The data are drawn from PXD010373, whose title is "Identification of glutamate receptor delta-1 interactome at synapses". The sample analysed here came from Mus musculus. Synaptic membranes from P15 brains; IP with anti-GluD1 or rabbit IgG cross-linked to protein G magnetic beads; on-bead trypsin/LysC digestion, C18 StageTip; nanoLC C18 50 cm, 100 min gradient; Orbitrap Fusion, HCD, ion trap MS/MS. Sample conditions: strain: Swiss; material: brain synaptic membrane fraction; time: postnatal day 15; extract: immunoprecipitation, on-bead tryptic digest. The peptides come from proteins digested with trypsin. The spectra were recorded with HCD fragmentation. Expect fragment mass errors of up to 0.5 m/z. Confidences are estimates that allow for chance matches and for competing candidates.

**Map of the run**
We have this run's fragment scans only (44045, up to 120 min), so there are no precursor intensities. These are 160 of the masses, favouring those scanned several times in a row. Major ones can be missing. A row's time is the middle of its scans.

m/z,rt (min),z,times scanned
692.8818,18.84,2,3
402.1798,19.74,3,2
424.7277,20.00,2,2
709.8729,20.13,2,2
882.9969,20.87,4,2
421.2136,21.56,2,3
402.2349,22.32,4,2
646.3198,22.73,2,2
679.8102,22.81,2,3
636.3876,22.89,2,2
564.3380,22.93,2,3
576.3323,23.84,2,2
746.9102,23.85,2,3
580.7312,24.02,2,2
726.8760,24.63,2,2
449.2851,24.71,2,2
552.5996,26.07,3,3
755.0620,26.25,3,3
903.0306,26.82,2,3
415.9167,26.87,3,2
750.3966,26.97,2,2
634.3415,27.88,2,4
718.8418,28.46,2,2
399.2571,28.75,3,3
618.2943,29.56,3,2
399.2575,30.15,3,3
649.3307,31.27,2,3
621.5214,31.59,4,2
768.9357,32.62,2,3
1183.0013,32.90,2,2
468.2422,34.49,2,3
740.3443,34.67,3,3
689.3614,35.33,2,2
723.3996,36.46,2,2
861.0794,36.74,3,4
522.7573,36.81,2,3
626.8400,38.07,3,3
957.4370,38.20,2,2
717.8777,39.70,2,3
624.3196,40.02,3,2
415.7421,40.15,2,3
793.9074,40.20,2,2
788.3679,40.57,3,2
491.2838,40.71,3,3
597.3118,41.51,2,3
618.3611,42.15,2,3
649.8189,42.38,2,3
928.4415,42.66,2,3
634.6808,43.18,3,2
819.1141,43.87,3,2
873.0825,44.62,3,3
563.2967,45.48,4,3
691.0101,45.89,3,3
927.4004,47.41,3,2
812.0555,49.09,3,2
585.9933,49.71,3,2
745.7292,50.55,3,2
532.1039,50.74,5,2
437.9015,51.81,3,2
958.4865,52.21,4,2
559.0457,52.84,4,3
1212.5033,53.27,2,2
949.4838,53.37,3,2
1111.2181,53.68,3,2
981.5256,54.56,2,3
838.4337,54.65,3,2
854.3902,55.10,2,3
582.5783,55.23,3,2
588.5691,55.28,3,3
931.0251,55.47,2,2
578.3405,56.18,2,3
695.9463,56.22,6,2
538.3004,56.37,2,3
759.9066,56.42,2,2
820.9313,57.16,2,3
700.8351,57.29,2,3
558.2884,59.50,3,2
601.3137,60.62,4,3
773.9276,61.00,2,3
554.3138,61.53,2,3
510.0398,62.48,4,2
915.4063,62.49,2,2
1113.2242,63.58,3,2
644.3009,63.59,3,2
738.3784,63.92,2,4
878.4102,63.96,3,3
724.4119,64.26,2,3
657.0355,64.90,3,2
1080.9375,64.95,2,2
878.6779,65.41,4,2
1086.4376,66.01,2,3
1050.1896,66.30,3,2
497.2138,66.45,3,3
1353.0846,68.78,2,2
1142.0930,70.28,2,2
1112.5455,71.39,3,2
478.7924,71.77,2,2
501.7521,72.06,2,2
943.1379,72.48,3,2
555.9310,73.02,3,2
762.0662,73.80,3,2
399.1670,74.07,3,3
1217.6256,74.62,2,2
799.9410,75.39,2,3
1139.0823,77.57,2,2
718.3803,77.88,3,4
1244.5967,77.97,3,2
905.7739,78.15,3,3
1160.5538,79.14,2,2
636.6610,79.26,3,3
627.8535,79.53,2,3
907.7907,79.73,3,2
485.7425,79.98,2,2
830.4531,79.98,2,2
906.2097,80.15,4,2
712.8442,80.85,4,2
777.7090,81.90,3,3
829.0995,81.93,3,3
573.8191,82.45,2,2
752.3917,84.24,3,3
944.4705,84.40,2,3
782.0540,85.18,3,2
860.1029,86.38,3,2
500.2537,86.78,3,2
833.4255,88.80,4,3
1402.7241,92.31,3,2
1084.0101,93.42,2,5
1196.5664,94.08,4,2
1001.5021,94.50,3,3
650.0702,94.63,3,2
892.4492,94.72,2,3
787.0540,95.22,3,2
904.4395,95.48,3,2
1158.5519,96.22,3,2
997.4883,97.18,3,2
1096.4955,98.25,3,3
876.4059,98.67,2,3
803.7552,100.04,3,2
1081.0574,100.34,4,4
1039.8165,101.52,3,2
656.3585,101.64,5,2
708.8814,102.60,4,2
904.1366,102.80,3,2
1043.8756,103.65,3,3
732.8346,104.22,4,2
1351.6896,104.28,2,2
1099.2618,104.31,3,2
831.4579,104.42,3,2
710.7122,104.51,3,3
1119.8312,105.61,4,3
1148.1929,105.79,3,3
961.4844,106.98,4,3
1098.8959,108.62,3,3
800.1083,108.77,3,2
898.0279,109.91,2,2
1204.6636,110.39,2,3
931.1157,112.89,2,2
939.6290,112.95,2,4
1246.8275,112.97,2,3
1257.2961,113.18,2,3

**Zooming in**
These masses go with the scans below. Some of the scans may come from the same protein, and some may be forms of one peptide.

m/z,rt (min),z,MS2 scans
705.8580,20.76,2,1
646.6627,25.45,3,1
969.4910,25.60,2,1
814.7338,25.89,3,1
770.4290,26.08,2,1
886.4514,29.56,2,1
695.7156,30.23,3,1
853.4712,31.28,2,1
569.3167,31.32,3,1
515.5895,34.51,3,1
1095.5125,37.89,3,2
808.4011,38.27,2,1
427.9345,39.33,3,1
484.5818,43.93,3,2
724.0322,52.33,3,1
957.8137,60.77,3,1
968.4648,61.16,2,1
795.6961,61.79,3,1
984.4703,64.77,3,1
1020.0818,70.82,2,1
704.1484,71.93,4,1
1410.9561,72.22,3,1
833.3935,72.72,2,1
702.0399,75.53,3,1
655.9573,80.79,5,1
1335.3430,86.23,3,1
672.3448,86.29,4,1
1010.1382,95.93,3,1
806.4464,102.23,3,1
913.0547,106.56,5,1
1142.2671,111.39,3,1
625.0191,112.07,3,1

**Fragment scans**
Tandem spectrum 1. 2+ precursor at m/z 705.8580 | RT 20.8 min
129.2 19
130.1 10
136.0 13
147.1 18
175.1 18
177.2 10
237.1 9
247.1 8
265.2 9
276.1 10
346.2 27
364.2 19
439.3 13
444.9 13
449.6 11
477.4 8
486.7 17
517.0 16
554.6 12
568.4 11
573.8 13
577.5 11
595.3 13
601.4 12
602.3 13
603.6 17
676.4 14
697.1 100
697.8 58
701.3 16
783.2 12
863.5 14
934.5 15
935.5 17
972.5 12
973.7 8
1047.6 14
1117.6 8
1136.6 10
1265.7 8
Best candidate: YTVLAESKNEEK
ID confidence: 95%
What each peak is: 697.1 is prec-18^2, 697.8 is prec-17^2, 346.2 is b3-18, 129.2 is y1-18, 364.2 is b3, 147.1 is y1, 934.5 is y8, 1047.6 is y9, 863.5 is y7, 573.8 is y10^2, 568.4 is b10^2, 276.1 is y2, 237.1 is a2, 265.2 is b2, 1117.6 is b10-18, 247.1 is b2-18, 477.4 is b4

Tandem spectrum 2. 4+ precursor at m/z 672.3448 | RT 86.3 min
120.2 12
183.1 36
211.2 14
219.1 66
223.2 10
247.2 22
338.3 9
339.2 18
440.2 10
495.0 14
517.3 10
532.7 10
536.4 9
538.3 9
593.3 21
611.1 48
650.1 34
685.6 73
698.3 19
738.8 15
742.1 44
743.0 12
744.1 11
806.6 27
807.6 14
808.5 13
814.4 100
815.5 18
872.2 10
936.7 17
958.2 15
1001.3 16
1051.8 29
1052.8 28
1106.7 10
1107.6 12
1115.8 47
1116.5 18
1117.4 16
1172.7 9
Best candidate: FVPIQTEEMELAIFEKWKEYR
ID confidence: 99%
What each peak is: 814.4 is y19^3, 685.6 is y10^2, 219.1 is a2, 1115.8 is y17^2, 742.1 is y11^2, 650.1 is y9^2, 1051.8 is y16^2, 806.6 is y12^2, 247.2 is b2, 936.7 is y14^2, 1001.3 is y15^2, 495.0 is y11^3, 120.2 is F immonium, 872.2 is y13^2, 1106.7 is y17-18^2, 538.3 is y12^3 or b9^2, 338.3 is y2

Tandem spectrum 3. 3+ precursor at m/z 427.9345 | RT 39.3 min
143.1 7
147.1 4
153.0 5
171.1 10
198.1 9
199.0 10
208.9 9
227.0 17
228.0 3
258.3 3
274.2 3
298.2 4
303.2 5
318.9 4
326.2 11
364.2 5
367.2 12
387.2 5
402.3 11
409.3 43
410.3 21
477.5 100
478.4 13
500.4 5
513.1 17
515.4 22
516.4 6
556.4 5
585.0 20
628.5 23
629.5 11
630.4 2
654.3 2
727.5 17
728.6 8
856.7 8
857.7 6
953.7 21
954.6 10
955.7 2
Best candidate: LGSAPEVLLVRK
ID confidence: 99%
What each peak is: 477.5 is y8^2, 628.5 is y5, 515.4 is y4, 953.7 is y8, 585.0 is y11^2, 513.1 is y9^2, 727.5 is y6, 629.5 is y5 13C, 402.3 is y3, 954.6 is y8 13C, 171.1 is b2, 856.7 is y7, 728.6 is y6 13C, 143.1 is a2, 516.4 is y4 13C, 364.2 is y6^2, 556.4 is y10^2, 303.2 is y2, 153.0 is b2-18, 147.1 is y1, 654.3 is b7

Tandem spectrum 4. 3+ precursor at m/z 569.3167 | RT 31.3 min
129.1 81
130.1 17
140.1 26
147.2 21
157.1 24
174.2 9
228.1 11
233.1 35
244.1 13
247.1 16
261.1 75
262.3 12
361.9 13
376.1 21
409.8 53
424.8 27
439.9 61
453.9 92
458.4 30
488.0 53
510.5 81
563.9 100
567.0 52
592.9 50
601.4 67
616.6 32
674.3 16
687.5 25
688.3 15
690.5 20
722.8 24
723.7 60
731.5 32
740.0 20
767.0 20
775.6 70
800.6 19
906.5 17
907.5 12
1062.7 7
Best candidate: GVAVDRNGHIIVVDNK
ID confidence: 99%
What each peak is: 453.9 is b9^2, 510.5 is b10^2, 129.1 is a2 or y1-18, 261.1 is y2, 775.6 is y14^2, 723.7 is b14^2, 567.0 is b11^2, 616.6 is b12^2, 687.5 is y6, 157.1 is b2, 147.2 is y1, 376.1 is y3, 740.0 is y13^2, 690.5 is y12^2, 800.6 is y7, 906.5 is b9, 244.1 is y2-17, 907.5 is b9 13C, 228.1 is b3

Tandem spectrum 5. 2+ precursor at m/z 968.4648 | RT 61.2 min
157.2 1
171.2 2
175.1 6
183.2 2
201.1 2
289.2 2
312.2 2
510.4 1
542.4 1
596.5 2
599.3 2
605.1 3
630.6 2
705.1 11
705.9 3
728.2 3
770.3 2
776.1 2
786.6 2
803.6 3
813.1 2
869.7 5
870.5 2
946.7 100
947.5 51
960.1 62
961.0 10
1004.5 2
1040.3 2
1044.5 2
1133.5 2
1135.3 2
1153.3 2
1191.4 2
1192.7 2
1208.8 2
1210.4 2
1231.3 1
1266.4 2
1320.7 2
Best candidate: TPLSEAEFEEIMNRNR
ID confidence: 99%
What each peak is: 705.1 is y11^2, 175.1 is y1, 869.7 is y14^2, 728.2 is b7, 803.6 is y6, 605.1 is y9^2, 289.2 is y2, 813.1 is y13^2, 171.2 is a2, 786.6 is y6-17, 312.2 is b3, 1004.5 is b9, 1133.5 is b10

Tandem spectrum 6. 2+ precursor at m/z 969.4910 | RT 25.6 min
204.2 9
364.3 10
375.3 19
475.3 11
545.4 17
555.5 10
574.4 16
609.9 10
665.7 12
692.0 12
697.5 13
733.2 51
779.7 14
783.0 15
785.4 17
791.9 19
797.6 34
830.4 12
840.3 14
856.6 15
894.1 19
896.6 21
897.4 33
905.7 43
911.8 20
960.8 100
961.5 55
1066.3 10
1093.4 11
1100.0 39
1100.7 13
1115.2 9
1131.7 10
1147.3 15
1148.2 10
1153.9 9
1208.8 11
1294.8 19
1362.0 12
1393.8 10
Best candidate: GATDRHFAGPHFVAVNNK
ID confidence: 99%
What each peak is: 960.8 is prec-18^2, 961.5 is prec-17^2, 733.2 is b14^2, 905.7 is y16^2, 797.6 is y14^2, 375.3 is y3, 1294.8 is b12, 545.4 is y5, 785.4 is b7, 574.4 is b11^2, 856.6 is b8, 697.5 is b13^2, 1393.8 is b13, 1153.9 is y11

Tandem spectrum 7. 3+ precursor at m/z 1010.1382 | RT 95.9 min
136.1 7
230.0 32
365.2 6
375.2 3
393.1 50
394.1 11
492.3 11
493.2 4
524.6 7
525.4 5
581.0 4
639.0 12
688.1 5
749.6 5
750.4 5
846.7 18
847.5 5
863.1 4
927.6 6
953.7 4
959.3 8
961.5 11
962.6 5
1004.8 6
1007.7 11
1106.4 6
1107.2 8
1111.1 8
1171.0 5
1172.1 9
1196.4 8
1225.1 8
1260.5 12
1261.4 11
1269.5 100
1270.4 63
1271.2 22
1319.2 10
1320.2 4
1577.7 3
Best candidate: DNYVPEVSALDQEIIEVDPDTKEMLK plus a calcium ion in place of two protons (+37.947 Da), site not determined
ID confidence: 40%
What each peak is: 1269.5 is y22^2, 393.1 is b3, 230.0 is b2, 846.7 is y22^3, 1260.5 is y22-18^2 or y22-17^2, 961.5 is y8, 394.1 is b3 13C, 492.3 is b4, 136.1 is Y immonium, 365.2 is a3, 1106.4 is y19^2, 927.6 is b16^2, 962.6 is y8 13C, 493.2 is b4 13C, 863.1 is b15^2

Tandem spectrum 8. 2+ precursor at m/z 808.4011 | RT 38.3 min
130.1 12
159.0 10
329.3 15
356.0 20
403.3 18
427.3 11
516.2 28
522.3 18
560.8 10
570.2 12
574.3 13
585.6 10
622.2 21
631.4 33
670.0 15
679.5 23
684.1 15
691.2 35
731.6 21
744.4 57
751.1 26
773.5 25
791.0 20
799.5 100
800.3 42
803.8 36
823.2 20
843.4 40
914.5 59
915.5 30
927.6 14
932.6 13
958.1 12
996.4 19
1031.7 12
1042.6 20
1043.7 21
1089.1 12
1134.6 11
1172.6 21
Best candidate: EEDAEKAVIDLNNR
ID confidence: 99%
What each peak is: 799.5 is prec-18^2, 914.5 is y8, 744.4 is y6, 843.4 is y7, 631.4 is y5, 915.5 is y8 13C, 516.2 is y4, 773.5 is b7, 679.5 is y12^2, 622.2 is y11^2, 1042.6 is y9, 356.0 is b3-18, 403.3 is y3, 574.3 is b5, 427.3 is b4-18

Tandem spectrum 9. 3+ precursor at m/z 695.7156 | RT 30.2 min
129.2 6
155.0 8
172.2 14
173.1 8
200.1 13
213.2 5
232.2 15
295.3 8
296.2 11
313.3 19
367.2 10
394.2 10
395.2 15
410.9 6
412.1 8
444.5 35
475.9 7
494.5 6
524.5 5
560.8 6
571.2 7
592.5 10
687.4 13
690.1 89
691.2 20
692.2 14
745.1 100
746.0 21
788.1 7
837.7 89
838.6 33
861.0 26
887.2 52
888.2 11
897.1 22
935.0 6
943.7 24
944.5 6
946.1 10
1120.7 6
Best candidate: QALVGQPASLTVTTKDKDGR
ID confidence: 90%
What each peak is: 745.1 is y14^2, 837.7 is y16^2, 690.1 is prec-18^3, 887.2 is y17^2, 861.0 is b17-18^2, 943.7 is y18^2, 313.3 is b3, 232.2 is y2, 395.2 is b4-17, 172.2 is a2, 687.4 is y13-18^2, 200.1 is b2, 394.2 is b4-18, 295.3 is b3-18, 1120.7 is y10, 560.8 is y10^2

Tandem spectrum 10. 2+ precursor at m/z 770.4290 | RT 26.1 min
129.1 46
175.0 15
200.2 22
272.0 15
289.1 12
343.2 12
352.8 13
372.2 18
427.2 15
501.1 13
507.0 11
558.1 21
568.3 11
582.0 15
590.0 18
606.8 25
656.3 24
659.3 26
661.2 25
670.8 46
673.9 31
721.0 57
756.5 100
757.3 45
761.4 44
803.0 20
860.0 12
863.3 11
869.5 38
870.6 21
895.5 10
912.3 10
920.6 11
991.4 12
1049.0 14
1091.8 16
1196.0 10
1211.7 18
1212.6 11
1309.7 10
Best candidate: AKENDLLPLEKNR
ID confidence: 98%
What each peak is: 756.5 is y6, 670.8 is y11^2, 757.3 is y6 13C, 761.4 is prec-18^2, 869.5 is y7, 659.3 is y5, 200.2 is b2, 870.6 is y7 13C, 558.1 is b5, 1211.7 is y10, 175.0 is y1, 289.1 is y2, 1212.6 is y10 13C, 863.3 is b8-18

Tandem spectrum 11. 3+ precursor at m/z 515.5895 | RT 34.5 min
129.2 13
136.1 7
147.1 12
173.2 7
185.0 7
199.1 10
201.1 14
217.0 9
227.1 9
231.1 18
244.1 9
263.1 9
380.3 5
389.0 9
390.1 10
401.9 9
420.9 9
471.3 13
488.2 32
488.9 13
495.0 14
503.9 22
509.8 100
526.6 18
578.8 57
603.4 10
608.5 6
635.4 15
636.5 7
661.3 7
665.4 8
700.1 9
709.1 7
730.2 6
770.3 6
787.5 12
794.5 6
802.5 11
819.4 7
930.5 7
Best candidate: QFLSQFEM[+15.9949]QSRK
ID confidence: 99%
What each peak is: 509.8 is prec-18^3, 578.8 is y9^2, 635.4 is y10^2, 471.3 is y7^2, 129.2 is y1-18, 147.1 is y1, 390.1 is y3, 700.1 is b11^2 or y11-18^2, 389.0 is b3 or y6-18^2, 665.4 is y5, 709.1 is y11^2, 794.5 is y6

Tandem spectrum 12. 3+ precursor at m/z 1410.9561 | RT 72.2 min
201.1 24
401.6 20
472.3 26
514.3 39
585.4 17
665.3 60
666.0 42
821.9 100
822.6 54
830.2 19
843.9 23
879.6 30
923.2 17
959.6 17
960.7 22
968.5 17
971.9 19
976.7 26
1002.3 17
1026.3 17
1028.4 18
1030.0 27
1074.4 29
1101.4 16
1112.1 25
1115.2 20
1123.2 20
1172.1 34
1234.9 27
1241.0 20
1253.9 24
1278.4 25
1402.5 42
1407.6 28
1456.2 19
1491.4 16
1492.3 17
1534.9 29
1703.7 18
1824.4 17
Best candidate: LSEALAEDGNYSAVGFTYGSDYYDPSEPTEEEEPSKQR
ID confidence: 90%
What each peak is: 821.9 is y14^2, 665.3 is y11^2, 1402.5 is b14-18, 514.3 is b5, 1172.1 is y20^2, 879.6 is y15^2, 1534.9 is y27^2, 1074.4 is b21^2, 1253.9 is y21^2, 201.1 is b2, 1002.3 is y8, 585.4 is b6, 1491.4 is y26^2 or b28-18^2

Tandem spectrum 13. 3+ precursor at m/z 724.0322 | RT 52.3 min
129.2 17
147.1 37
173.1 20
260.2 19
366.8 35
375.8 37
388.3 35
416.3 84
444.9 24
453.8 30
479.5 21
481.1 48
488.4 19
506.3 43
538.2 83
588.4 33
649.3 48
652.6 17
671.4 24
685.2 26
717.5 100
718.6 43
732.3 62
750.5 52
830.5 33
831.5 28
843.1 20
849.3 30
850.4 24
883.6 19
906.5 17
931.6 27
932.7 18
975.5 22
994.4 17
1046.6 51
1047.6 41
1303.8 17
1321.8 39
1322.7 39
Best candidate: HAGAGSPATVGSMDTLETVQLK
ID confidence: 99%
What each peak is: 717.5 is y6, 732.3 is b9-18, 750.5 is b9, 1046.6 is y9, 649.3 is b8, 718.6 is y6 13C, 1047.6 is y9 13C, 1322.7 is y12 13C, 1321.8 is y12, 375.8 is b9^2, 147.1 is y1, 388.3 is y3, 588.4 is y5, 830.5 is y7, 453.8 is b11^2, 931.6 is y8, 444.9 is b11-18^2, 975.5 is b12-18, 260.2 is y2, 488.4 is b12-18^2, 932.7 is y8 13C, 129.2 is y1-18, 906.5 is b11, 652.6 is y12-18^2, 1303.8 is y12-18

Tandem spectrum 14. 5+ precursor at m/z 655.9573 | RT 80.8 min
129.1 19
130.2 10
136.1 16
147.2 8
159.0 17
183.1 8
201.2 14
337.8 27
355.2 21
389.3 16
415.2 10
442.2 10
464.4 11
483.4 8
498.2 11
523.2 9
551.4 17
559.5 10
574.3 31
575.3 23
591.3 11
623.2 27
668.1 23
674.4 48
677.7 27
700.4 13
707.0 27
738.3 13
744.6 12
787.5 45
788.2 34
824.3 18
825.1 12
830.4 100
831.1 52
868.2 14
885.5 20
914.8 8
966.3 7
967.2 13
Best candidate: GTRPLFLETRIPWHMGHSIEEIPIFGLK with an M+1 precursor
ID confidence: 90%
What each peak is: 830.4 is b21^3, 831.1 is y21^3, 674.4 is y6, 787.5 is y7, 788.2 is y20^3, 337.8 is y6^2, 677.7 is b17^3, 129.1 is y1-18, 464.4 is y4, 147.2 is y1

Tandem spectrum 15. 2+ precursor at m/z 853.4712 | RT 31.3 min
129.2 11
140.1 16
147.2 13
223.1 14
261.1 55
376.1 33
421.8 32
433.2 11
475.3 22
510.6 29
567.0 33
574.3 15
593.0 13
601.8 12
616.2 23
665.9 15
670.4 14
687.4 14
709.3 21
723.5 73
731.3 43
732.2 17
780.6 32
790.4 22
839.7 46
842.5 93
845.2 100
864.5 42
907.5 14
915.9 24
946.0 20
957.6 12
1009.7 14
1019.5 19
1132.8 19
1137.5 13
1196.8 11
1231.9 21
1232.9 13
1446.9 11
The same neutral mass as scan 4, in a different charge state and at about the same time. Shared peaks include that scan's b11^2, b14^2, y1, y2, y3 and y6.
Best candidate: GVAVDRNGHIIVVDNK
ID confidence: 90%
What each peak is: 723.5 is b14^2, 261.1 is y2, 376.1 is y3, 567.0 is b11^2, 780.6 is b15^2, 475.3 is y4, 1019.5 is b10, 140.1 is b2-17, 665.9 is b13^2, 574.3 is y5, 687.4 is y6, 670.4 is y6-17, 147.2 is y1, 129.2 is a2 or y1-18

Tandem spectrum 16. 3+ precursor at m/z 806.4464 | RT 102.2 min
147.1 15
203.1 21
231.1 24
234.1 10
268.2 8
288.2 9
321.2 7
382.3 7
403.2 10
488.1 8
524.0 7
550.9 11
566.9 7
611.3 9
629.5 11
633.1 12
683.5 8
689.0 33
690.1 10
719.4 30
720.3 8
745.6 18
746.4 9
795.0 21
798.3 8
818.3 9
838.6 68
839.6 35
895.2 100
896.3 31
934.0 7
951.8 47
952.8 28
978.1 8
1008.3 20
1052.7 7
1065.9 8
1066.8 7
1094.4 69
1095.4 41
Best candidate: TEGDLLLSVLLYGQPVRGSPFR
ID confidence: 99%
What each peak is: 895.2 is y16^2, 1094.4 is y20^2, 838.6 is y15^2, 951.8 is y17^2, 689.0 is y12^2, 719.4 is y6, 231.1 is b2, 203.1 is a2, 795.0 is y14^2, 1008.3 is y18^2, 745.6 is y13^2, 629.5 is b6, 550.9 is y10^2, 403.2 is b4, 288.2 is b3, 611.3 is b6-18, 818.3 is y7, 720.3 is y6 13C, 1065.9 is y19^2

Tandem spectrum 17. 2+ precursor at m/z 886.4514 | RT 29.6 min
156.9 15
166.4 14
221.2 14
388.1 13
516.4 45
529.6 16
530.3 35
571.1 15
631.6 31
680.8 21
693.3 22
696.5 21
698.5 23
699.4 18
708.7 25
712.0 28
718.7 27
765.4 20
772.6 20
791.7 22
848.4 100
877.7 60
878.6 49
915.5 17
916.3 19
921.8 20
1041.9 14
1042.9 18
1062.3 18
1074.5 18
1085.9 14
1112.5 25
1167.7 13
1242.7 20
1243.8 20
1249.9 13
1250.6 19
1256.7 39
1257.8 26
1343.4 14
Best candidate: REEDAEKAVIDLNNR
ID confidence: 90%
What each peak is: 877.7 is prec-18^2, 516.4 is y4, 1256.7 is b11, 530.3 is b4, 631.6 is y5, 1257.8 is b11 13C, 1242.7 is y11

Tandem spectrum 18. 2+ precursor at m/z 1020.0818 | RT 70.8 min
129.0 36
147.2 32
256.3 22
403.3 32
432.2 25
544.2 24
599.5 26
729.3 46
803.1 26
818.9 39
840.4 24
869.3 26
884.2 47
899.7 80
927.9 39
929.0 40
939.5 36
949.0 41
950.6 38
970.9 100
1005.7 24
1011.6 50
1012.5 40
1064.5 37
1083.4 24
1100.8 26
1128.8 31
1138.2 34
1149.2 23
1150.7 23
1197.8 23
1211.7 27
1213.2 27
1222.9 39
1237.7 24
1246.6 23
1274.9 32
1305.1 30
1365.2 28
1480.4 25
Best candidate: AALFLQTLKNPLPEAEVGK
ID confidence: 99%
What each peak is: 729.3 is y7, 949.0 is y17^2, 818.9 is y15^2, 939.5 is y9, 129.0 is y1-18, 147.2 is y1, 403.3 is b4, 869.3 is b16^2, 1100.8 is b10, 599.5 is b11^2, 432.2 is y4, 840.4 is b8-18, 1083.4 is b10-17, 1197.8 is b11, 256.3 is b3

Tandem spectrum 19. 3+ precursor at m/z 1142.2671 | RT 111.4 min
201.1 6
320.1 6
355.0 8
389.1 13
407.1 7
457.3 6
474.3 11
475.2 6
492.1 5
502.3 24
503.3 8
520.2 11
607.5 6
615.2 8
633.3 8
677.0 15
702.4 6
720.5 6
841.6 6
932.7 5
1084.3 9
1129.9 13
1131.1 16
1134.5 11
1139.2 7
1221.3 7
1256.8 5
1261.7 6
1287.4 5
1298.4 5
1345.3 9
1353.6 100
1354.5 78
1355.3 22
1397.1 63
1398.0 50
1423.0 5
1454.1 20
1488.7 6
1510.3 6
Best candidate: DGFSLISPPAPFLVDAVTSSAPPLPEDSTLKQK
ID confidence: 60%
What each peak is: 1353.6 is y26^2, 1397.1 is y27^2, 502.3 is b5-18, 677.0 is y12^2, 389.1 is b4-18, 1134.5 is b23^2, 520.2 is b5, 633.3 is b6, 503.3 is b5-18 13C, 407.1 is b4, 702.4 is b7-18, 320.1 is b3, 1510.3 is y29^2, 720.5 is b7, 492.1 is a5

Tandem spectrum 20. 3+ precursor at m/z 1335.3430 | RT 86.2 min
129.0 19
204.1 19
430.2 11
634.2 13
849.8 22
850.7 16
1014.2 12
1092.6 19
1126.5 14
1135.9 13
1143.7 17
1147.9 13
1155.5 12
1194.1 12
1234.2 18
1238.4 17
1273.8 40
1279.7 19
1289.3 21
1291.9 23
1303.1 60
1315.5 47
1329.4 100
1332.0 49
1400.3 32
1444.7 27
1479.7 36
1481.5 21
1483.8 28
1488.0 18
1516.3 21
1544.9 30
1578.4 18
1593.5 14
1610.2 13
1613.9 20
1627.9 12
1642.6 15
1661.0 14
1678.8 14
Best candidate: SPGQLQRPTGVAVDTNGDIIVADYDNRWVSIFSPEGK with an M+2 precursor
ID confidence: 35%
What each peak is: 1291.9 is b13 or b25^2, 849.8 is y14^2, 129.0 is y1-18, 204.1 is y2, 1661.0 is b31-18^2 or b17-18, 1678.8 is b17, 1014.2 is b28^3, 430.2 is y4

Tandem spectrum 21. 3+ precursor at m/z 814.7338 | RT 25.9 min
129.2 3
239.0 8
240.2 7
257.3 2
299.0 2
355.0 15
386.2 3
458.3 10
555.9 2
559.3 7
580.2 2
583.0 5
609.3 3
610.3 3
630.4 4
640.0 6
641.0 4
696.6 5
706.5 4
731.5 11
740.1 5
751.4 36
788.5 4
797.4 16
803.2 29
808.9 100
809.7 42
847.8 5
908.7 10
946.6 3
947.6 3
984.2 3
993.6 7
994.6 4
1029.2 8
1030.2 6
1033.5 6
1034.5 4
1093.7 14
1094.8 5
Best candidate: QKEAGLSQSHDDLSNTTATPSVR
ID confidence: 90%
What each peak is: 808.9 is prec-18^3, 1093.7 is y21^2, 731.5 is y7, 908.7 is y17^2, 458.3 is y4, 1029.2 is y20^2, 559.3 is y5, 1033.5 is y10, 640.0 is b12-18^2, 630.4 is y6, 1034.5 is y10 13C, 946.6 is y9, 129.2 is b2^2, 386.2 is b3

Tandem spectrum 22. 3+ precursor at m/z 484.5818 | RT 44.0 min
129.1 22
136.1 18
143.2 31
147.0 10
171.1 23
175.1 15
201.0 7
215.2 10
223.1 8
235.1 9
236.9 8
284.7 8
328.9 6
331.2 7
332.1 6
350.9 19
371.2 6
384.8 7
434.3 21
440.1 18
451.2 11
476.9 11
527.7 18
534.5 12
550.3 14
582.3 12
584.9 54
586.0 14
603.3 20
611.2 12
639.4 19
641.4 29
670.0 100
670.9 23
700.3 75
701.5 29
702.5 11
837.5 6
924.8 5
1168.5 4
Best candidate: LGIDESHPPSLMR
ID confidence: 99%
What each peak is: 670.0 is y12^2, 700.3 is y6, 584.9 is y10^2, 143.2 is a2, 701.5 is y6 13C, 641.4 is y11^2, 171.1 is b2, 603.3 is y5, 350.9 is y6^2, 639.4 is b12^2, 527.7 is y9^2, 175.1 is y1, 837.5 is y7, 371.2 is a4, 1168.5 is y10

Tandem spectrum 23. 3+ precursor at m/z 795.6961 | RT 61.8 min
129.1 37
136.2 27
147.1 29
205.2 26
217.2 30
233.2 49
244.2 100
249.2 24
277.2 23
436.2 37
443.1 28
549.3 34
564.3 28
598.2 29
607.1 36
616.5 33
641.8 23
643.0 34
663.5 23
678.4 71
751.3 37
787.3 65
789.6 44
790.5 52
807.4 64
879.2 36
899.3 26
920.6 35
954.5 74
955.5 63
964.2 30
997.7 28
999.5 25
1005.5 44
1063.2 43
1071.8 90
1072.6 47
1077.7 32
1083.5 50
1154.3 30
Best candidate: EMDTARTPLSEAEFEEIM[+15.9949]NR
ID confidence: 99%
What each peak is: 954.5 is y7, 678.4 is y5, 807.4 is y6, 1083.5 is y8, 233.2 is a2, 1005.5 is y17^2, 1063.2 is y18^2, 436.2 is y3, 549.3 is y4, 616.5 is b11^2

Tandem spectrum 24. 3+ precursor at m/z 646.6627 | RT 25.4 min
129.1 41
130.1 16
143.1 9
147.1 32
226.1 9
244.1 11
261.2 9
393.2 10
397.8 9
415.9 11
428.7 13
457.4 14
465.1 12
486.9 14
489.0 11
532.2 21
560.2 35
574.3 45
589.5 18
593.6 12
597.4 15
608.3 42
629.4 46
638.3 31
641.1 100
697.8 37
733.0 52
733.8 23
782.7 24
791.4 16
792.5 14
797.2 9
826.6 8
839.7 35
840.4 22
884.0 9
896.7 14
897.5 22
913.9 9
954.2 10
The same neutral mass as scan 6, in a different charge state and at about the same time. Recurring here: scan 6's b11^2, b13^2, b14^2 and y14^2.
Best candidate: GATDRHFAGPHFVAVNNK
ID confidence: 99%
What each peak is: 733.0 is b14^2, 574.3 is b11^2, 129.1 is b2, 697.8 is b13^2, 839.7 is b16^2, 560.2 is b16^3, 147.1 is y1, 638.3 is b6, 782.7 is b15^2, 532.2 is y14^3, 791.4 is y7, 457.4 is b9^2, 896.7 is b17^2 or y16-18^2, 428.7 is b8^2, 489.0 is b14^3, 244.1 is y2-17, 393.2 is b7^2, 797.2 is y14^2, 261.2 is y2

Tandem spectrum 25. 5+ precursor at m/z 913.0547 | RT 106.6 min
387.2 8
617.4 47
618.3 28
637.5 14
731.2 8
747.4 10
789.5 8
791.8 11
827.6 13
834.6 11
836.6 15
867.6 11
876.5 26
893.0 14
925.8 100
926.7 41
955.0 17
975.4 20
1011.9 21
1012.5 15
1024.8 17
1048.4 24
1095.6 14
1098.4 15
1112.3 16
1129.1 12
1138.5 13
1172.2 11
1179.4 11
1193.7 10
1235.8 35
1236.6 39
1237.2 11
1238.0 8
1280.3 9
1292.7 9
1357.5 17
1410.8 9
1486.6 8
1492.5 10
Best candidate: TFLQELERYKEDNIELAFDDLEPVADDSVAAVDQASHLVR
ID confidence: 90%
What each peak is: 925.8 is y8, 926.7 is y8 13C, 1011.9 is b16^2, 955.0 is b15^2, 1024.8 is y9, 827.6 is y16^2, 387.2 is y3

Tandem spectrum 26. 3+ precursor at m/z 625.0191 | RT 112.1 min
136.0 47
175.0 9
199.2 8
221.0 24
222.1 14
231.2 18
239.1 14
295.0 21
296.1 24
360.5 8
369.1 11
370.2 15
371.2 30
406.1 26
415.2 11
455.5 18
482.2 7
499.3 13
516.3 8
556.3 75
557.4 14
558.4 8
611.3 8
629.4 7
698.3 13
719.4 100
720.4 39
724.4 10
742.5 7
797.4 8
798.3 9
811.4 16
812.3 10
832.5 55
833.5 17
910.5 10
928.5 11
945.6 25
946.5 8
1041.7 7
Against scan 16, this peptide measures about 544.28 Da lighter. The peaks in common include that scan's b2 and b6. Shifted by that mass: that scan's y6 to 175.0 (y1 here).
Best candidate: TEGDLLLSVLLYGQPVR
ID confidence: 99%
What each peak is: 719.4 is y6, 556.3 is y5, 832.5 is y7, 136.0 is Y immonium, 720.4 is y6 13C, 371.2 is y3, 945.6 is y8, 231.2 is b2, 833.5 is y7 13C, 557.4 is y5 13C, 499.3 is y4, 928.5 is b9, 415.2 is b8^2, 910.5 is b9-18, 724.4 is b7-18, 175.0 is y1, 611.3 is b6-18, 946.5 is y8 13C, 516.3 is b5, 629.4 is b6, 482.2 is y4-17, 742.5 is b7, 1041.7 is b10

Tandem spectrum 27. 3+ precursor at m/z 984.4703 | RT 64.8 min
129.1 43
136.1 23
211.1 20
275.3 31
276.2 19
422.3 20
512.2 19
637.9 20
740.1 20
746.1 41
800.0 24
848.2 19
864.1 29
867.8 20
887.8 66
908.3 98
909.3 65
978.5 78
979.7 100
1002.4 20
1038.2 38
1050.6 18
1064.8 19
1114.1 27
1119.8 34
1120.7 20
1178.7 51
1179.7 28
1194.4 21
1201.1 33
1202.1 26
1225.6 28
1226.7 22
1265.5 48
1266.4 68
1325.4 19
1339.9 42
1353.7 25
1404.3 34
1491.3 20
Best candidate: NDQRFEFLQPWHQYNAYYEFKK
ID confidence: 99%
What each peak is: 908.3 is y20^3, 978.5 is prec-18^3, 887.8 is y13^2, 1178.7 is b9, 1265.5 is b19^2, 129.1 is y1-18, 746.1 is y11^2, 1038.2 is b16^2, 1119.8 is b17^2, 1201.1 is b18^2, 275.3 is y2, 864.1 is b13^2, 1179.7 is b9 13C, 1225.6 is y9, 1353.7 is y10, 800.0 is b12^2, 136.1 is Y immonium, 1226.7 is y9 13C, 1002.4 is b15^2, 422.3 is y3, 1050.6 is b8

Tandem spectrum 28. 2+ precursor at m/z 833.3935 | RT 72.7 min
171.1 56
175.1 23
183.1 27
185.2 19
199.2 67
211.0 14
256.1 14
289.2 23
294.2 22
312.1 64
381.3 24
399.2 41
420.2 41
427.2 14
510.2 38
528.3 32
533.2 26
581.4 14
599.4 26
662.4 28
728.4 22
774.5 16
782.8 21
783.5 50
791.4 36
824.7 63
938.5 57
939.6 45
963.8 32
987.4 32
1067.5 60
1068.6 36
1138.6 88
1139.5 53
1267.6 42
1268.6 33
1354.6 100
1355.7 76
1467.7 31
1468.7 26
Relative to scan 5, the neutral mass is about 270.14 Da lighter. The peaks in common include scan 5's b3, b7, y1 and y2. Shifted by that mass: that scan's y6 to 533.2 (y4 here).
Best candidate: TPLSEAEFEEIMNR
ID confidence: 99%
What each peak is: 1354.6 is y11, 1138.6 is y9, 1355.7 is y11 13C, 199.2 is b2, 312.1 is b3, 824.7 is prec-18^2, 1067.5 is y8, 938.5 is y7, 171.1 is a2, 1139.5 is y9 13C, 1267.6 is y10, 399.2 is b4, 420.2 is y3, 1068.6 is y8 13C, 791.4 is y6, 1268.6 is y10 13C, 528.3 is b5, 1467.7 is y12, 662.4 is y5, 1468.7 is y12 13C, 599.4 is b6, 533.2 is y4, 381.3 is b4-18, 175.1 is y1, 289.2 is y2, 294.2 is b3-18, 728.4 is b7, 782.8 is y13^2, 581.4 is b6-18

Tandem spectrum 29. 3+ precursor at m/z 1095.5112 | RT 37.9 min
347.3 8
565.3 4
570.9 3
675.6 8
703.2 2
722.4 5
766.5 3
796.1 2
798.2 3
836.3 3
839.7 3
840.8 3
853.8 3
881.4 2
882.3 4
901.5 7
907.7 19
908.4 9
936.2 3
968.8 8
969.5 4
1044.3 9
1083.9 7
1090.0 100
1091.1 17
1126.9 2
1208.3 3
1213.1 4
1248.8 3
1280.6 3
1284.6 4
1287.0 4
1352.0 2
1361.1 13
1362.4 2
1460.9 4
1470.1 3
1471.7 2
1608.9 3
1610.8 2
Best candidate: GPPPTDPYGRPPPYDRGDYGPPGREMDTAR
ID confidence: 60%
What each peak is: 907.7 is y24^3, 1361.1 is y24^2, 1044.3 is y28^3, 968.8 is b18^2, 347.3 is y3, 675.6 is y12^2, 722.4 is y6, 565.3 is b6, 969.5 is y17-18^2, 839.7 is y15^2

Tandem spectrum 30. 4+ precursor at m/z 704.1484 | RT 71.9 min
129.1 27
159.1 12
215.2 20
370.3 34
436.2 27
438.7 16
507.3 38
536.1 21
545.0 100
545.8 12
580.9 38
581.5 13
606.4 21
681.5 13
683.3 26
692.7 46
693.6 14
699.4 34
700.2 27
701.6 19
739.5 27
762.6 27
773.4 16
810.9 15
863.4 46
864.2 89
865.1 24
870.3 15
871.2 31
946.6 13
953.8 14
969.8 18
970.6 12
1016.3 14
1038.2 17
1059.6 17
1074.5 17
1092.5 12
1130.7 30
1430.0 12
Best candidate: SSRLEELMKPLKVVDPDHPLAALVR
ID confidence: 90%
What each peak is: 545.0 is y10^2, 863.4 is b15^2, 580.9 is y16^3, 370.3 is y7^2 or y3-17, 739.5 is y7, 762.6 is b20^3, 701.6 is y13^2, 969.8 is b17^2, 1074.5 is b9, 1038.2 is b18^2, 438.7 is y8^2, 870.3 is y16^2, 946.6 is b8

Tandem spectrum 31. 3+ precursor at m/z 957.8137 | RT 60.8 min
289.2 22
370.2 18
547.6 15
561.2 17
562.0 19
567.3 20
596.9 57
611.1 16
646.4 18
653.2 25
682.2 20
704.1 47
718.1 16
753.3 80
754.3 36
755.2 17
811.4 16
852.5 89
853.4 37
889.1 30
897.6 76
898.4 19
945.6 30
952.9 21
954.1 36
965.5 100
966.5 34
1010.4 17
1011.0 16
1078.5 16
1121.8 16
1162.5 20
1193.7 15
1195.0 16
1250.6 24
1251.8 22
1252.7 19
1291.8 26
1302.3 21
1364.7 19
Best candidate: SPGQLQRPTGVAVDTNGDIIVADYDNR
ID confidence: 99%
What each peak is: 965.5 is y8, 852.5 is y7, 753.3 is y6, 897.6 is b18^2, 596.9 is b12^2, 704.1 is b14^2, 853.4 is y7 13C, 754.3 is y6 13C, 954.1 is y18^2 or b19^2, 966.5 is y8 13C, 1291.8 is b13, 1250.6 is y11, 289.2 is y2, 682.2 is y5, 567.3 is y4, 1364.7 is y12, 646.4 is b13^2, 370.2 is b4, 561.2 is b11^2, 1010.4 is b20^2, 811.4 is b16^2, 1078.5 is y9, 1121.8 is b11, 1195.0 is y22^2, 1193.7 is y10

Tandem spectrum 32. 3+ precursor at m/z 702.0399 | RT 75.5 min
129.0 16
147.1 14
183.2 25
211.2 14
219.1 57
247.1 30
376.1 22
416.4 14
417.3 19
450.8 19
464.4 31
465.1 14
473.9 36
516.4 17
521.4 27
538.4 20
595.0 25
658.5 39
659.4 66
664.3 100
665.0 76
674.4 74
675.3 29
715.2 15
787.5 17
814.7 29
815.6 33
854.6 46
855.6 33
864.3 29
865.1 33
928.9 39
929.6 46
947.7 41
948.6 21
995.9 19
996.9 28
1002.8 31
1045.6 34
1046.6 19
Best candidate: IPWHMGHSIEEIPIFGLK
ID confidence: 99%
What each peak is: 664.3 is y17^3, 674.4 is y6, 659.4 is b11^2, 854.6 is y15^2, 947.7 is y16^2, 473.9 is b8^2, 1045.6 is y9, 464.4 is y4, 675.3 is y6 13C, 521.4 is b9-18^2, 595.0 is b10^2, 183.2 is a2, 1046.6 is y9 13C, 995.9 is y17^2, 787.5 is y7, 516.4 is b4-18, 129.0 is y1-18, 211.2 is b2, 147.1 is y1

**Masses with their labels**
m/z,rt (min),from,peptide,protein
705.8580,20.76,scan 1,YTVLAESKNEEK,Sfswap
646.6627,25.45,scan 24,GATDRHFAGPHFVAVNNK,Trim3
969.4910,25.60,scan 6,GATDRHFAGPHFVAVNNK,Trim3
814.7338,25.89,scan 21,QKEAGLSQSHDDLSNTTATPSVR,C2cd2l
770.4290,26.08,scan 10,AKENDLLPLEKNR,Sfswap
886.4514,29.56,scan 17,REEDAEKAVIDLNNR,U2af1
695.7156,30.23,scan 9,QALVGQPASLTVTTKDKDGR,Trim3
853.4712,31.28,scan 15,GVAVDRNGHIIVVDNK,Trim3
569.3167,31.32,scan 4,GVAVDRNGHIIVVDNK,Trim3
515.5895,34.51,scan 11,QFLSQFEM[+15.9949]QSRK,Cpsf6
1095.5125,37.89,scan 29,GPPPTDPYGRPPPYDRGDYGPPGREMDTAR (uncertain),"Cpsf6, if the peptide is right"
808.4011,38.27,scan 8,EEDAEKAVIDLNNR,U2af1
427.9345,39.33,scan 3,LGSAPEVLLVRK,Trim3
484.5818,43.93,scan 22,LGIDESHPPSLMR,Ttc14
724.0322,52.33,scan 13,HAGAGSPATVGSMDTLETVQLK,Tspyl5
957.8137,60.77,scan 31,SPGQLQRPTGVAVDTNGDIIVADYDNR,Trim3
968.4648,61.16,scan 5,TPLSEAEFEEIMNRNR,Cpsf6
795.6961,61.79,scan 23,EMDTARTPLSEAEFEEIM[+15.9949]NR,Cpsf6
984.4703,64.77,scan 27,NDQRFEFLQPWHQYNAYYEFKK,Sfswap
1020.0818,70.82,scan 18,AALFLQTLKNPLPEAEVGK,Sfswap
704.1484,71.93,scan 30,SSRLEELMKPLKVVDPDHPLAALVR,Sfswap
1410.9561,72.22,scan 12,LSEALAEDGNYSAVGFTYGSDYYDPSEPTEEEEPSKQR,Sfswap
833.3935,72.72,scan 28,TPLSEAEFEEIMNR,Cpsf6
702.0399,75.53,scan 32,IPWHMGHSIEEIPIFGLK,Cpsf6
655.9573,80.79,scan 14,GTRPLFLETRIPWHMGHSIEEIPIFGLK with an M+1 precursor,Cpsf6
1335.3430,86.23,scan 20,SPGQLQRPTGVAVDTNGDIIVADYDNRWVSIFSPEGK with an M+2 precursor (only a guess),"Trim3, if the peptide is right"
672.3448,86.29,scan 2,FVPIQTEEMELAIFEKWKEYR,Epb41l5
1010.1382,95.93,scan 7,"DNYVPEVSALDQEIIEVDPDTKEMLK, carrying a calcium ion in place of two protons (+37.947 Da) at an undetermined site (only a guess)","Rps17, if the peptide is right"
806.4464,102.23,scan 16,TEGDLLLSVLLYGQPVRGSPFR,Trim3
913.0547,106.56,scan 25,TFLQELERYKEDNIELAFDDLEPVADDSVAAVDQASHLVR,Myo18a
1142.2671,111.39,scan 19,DGFSLISPPAPFLVDAVTSSAPPLPEDSTLKQK (uncertain),"Epb41l5, if the peptide is right"
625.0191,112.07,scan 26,TEGDLLLSVLLYGQPVR,Trim3

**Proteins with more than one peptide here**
- Scans 1, 10, 12, 18, 27 and 30: 6 peptides of Splicing factor, suppressor of white-apricot homolog (Sfswap, Q3USH5). These scans cover residues 136-173, 265-276, 307-331, 481-502, 582-594 and 684-702 of its 945 residues.
- Scans 3, 4, 6, 9, 15, 16, 24, 26 and 31: 7 peptides of Tripartite motif-containing protein 3 (Trim3, Q9R1R2). These scans cover residues 261-272, 334-353, 394-415, 529-555, 580-595 and 616-633 of its 744 residues. Scan 20 may belong here too.
- Scans 5, 11, 23 and 28: 4 peptides of Cleavage and polyadenylation specificity factor subunit 6 (Cpsf6, Q6NVF9). These scans cover residues 162-173 and 401-422 of its 551 residues. Scan 29 may belong here too.
- Scans 8 and 17: 2 peptides of Splicing factor U2AF 35 kDa subunit (U2af1, Q9D883). These scans cover residues 119-133 of its 239 residues.
- Scans 14 and 32: 2 peptides of Cleavage and polyadenylation specificity factor subunit 6 (Cpsf6, H3BJW3). These scans cover residues 241-268 of its 588 residues.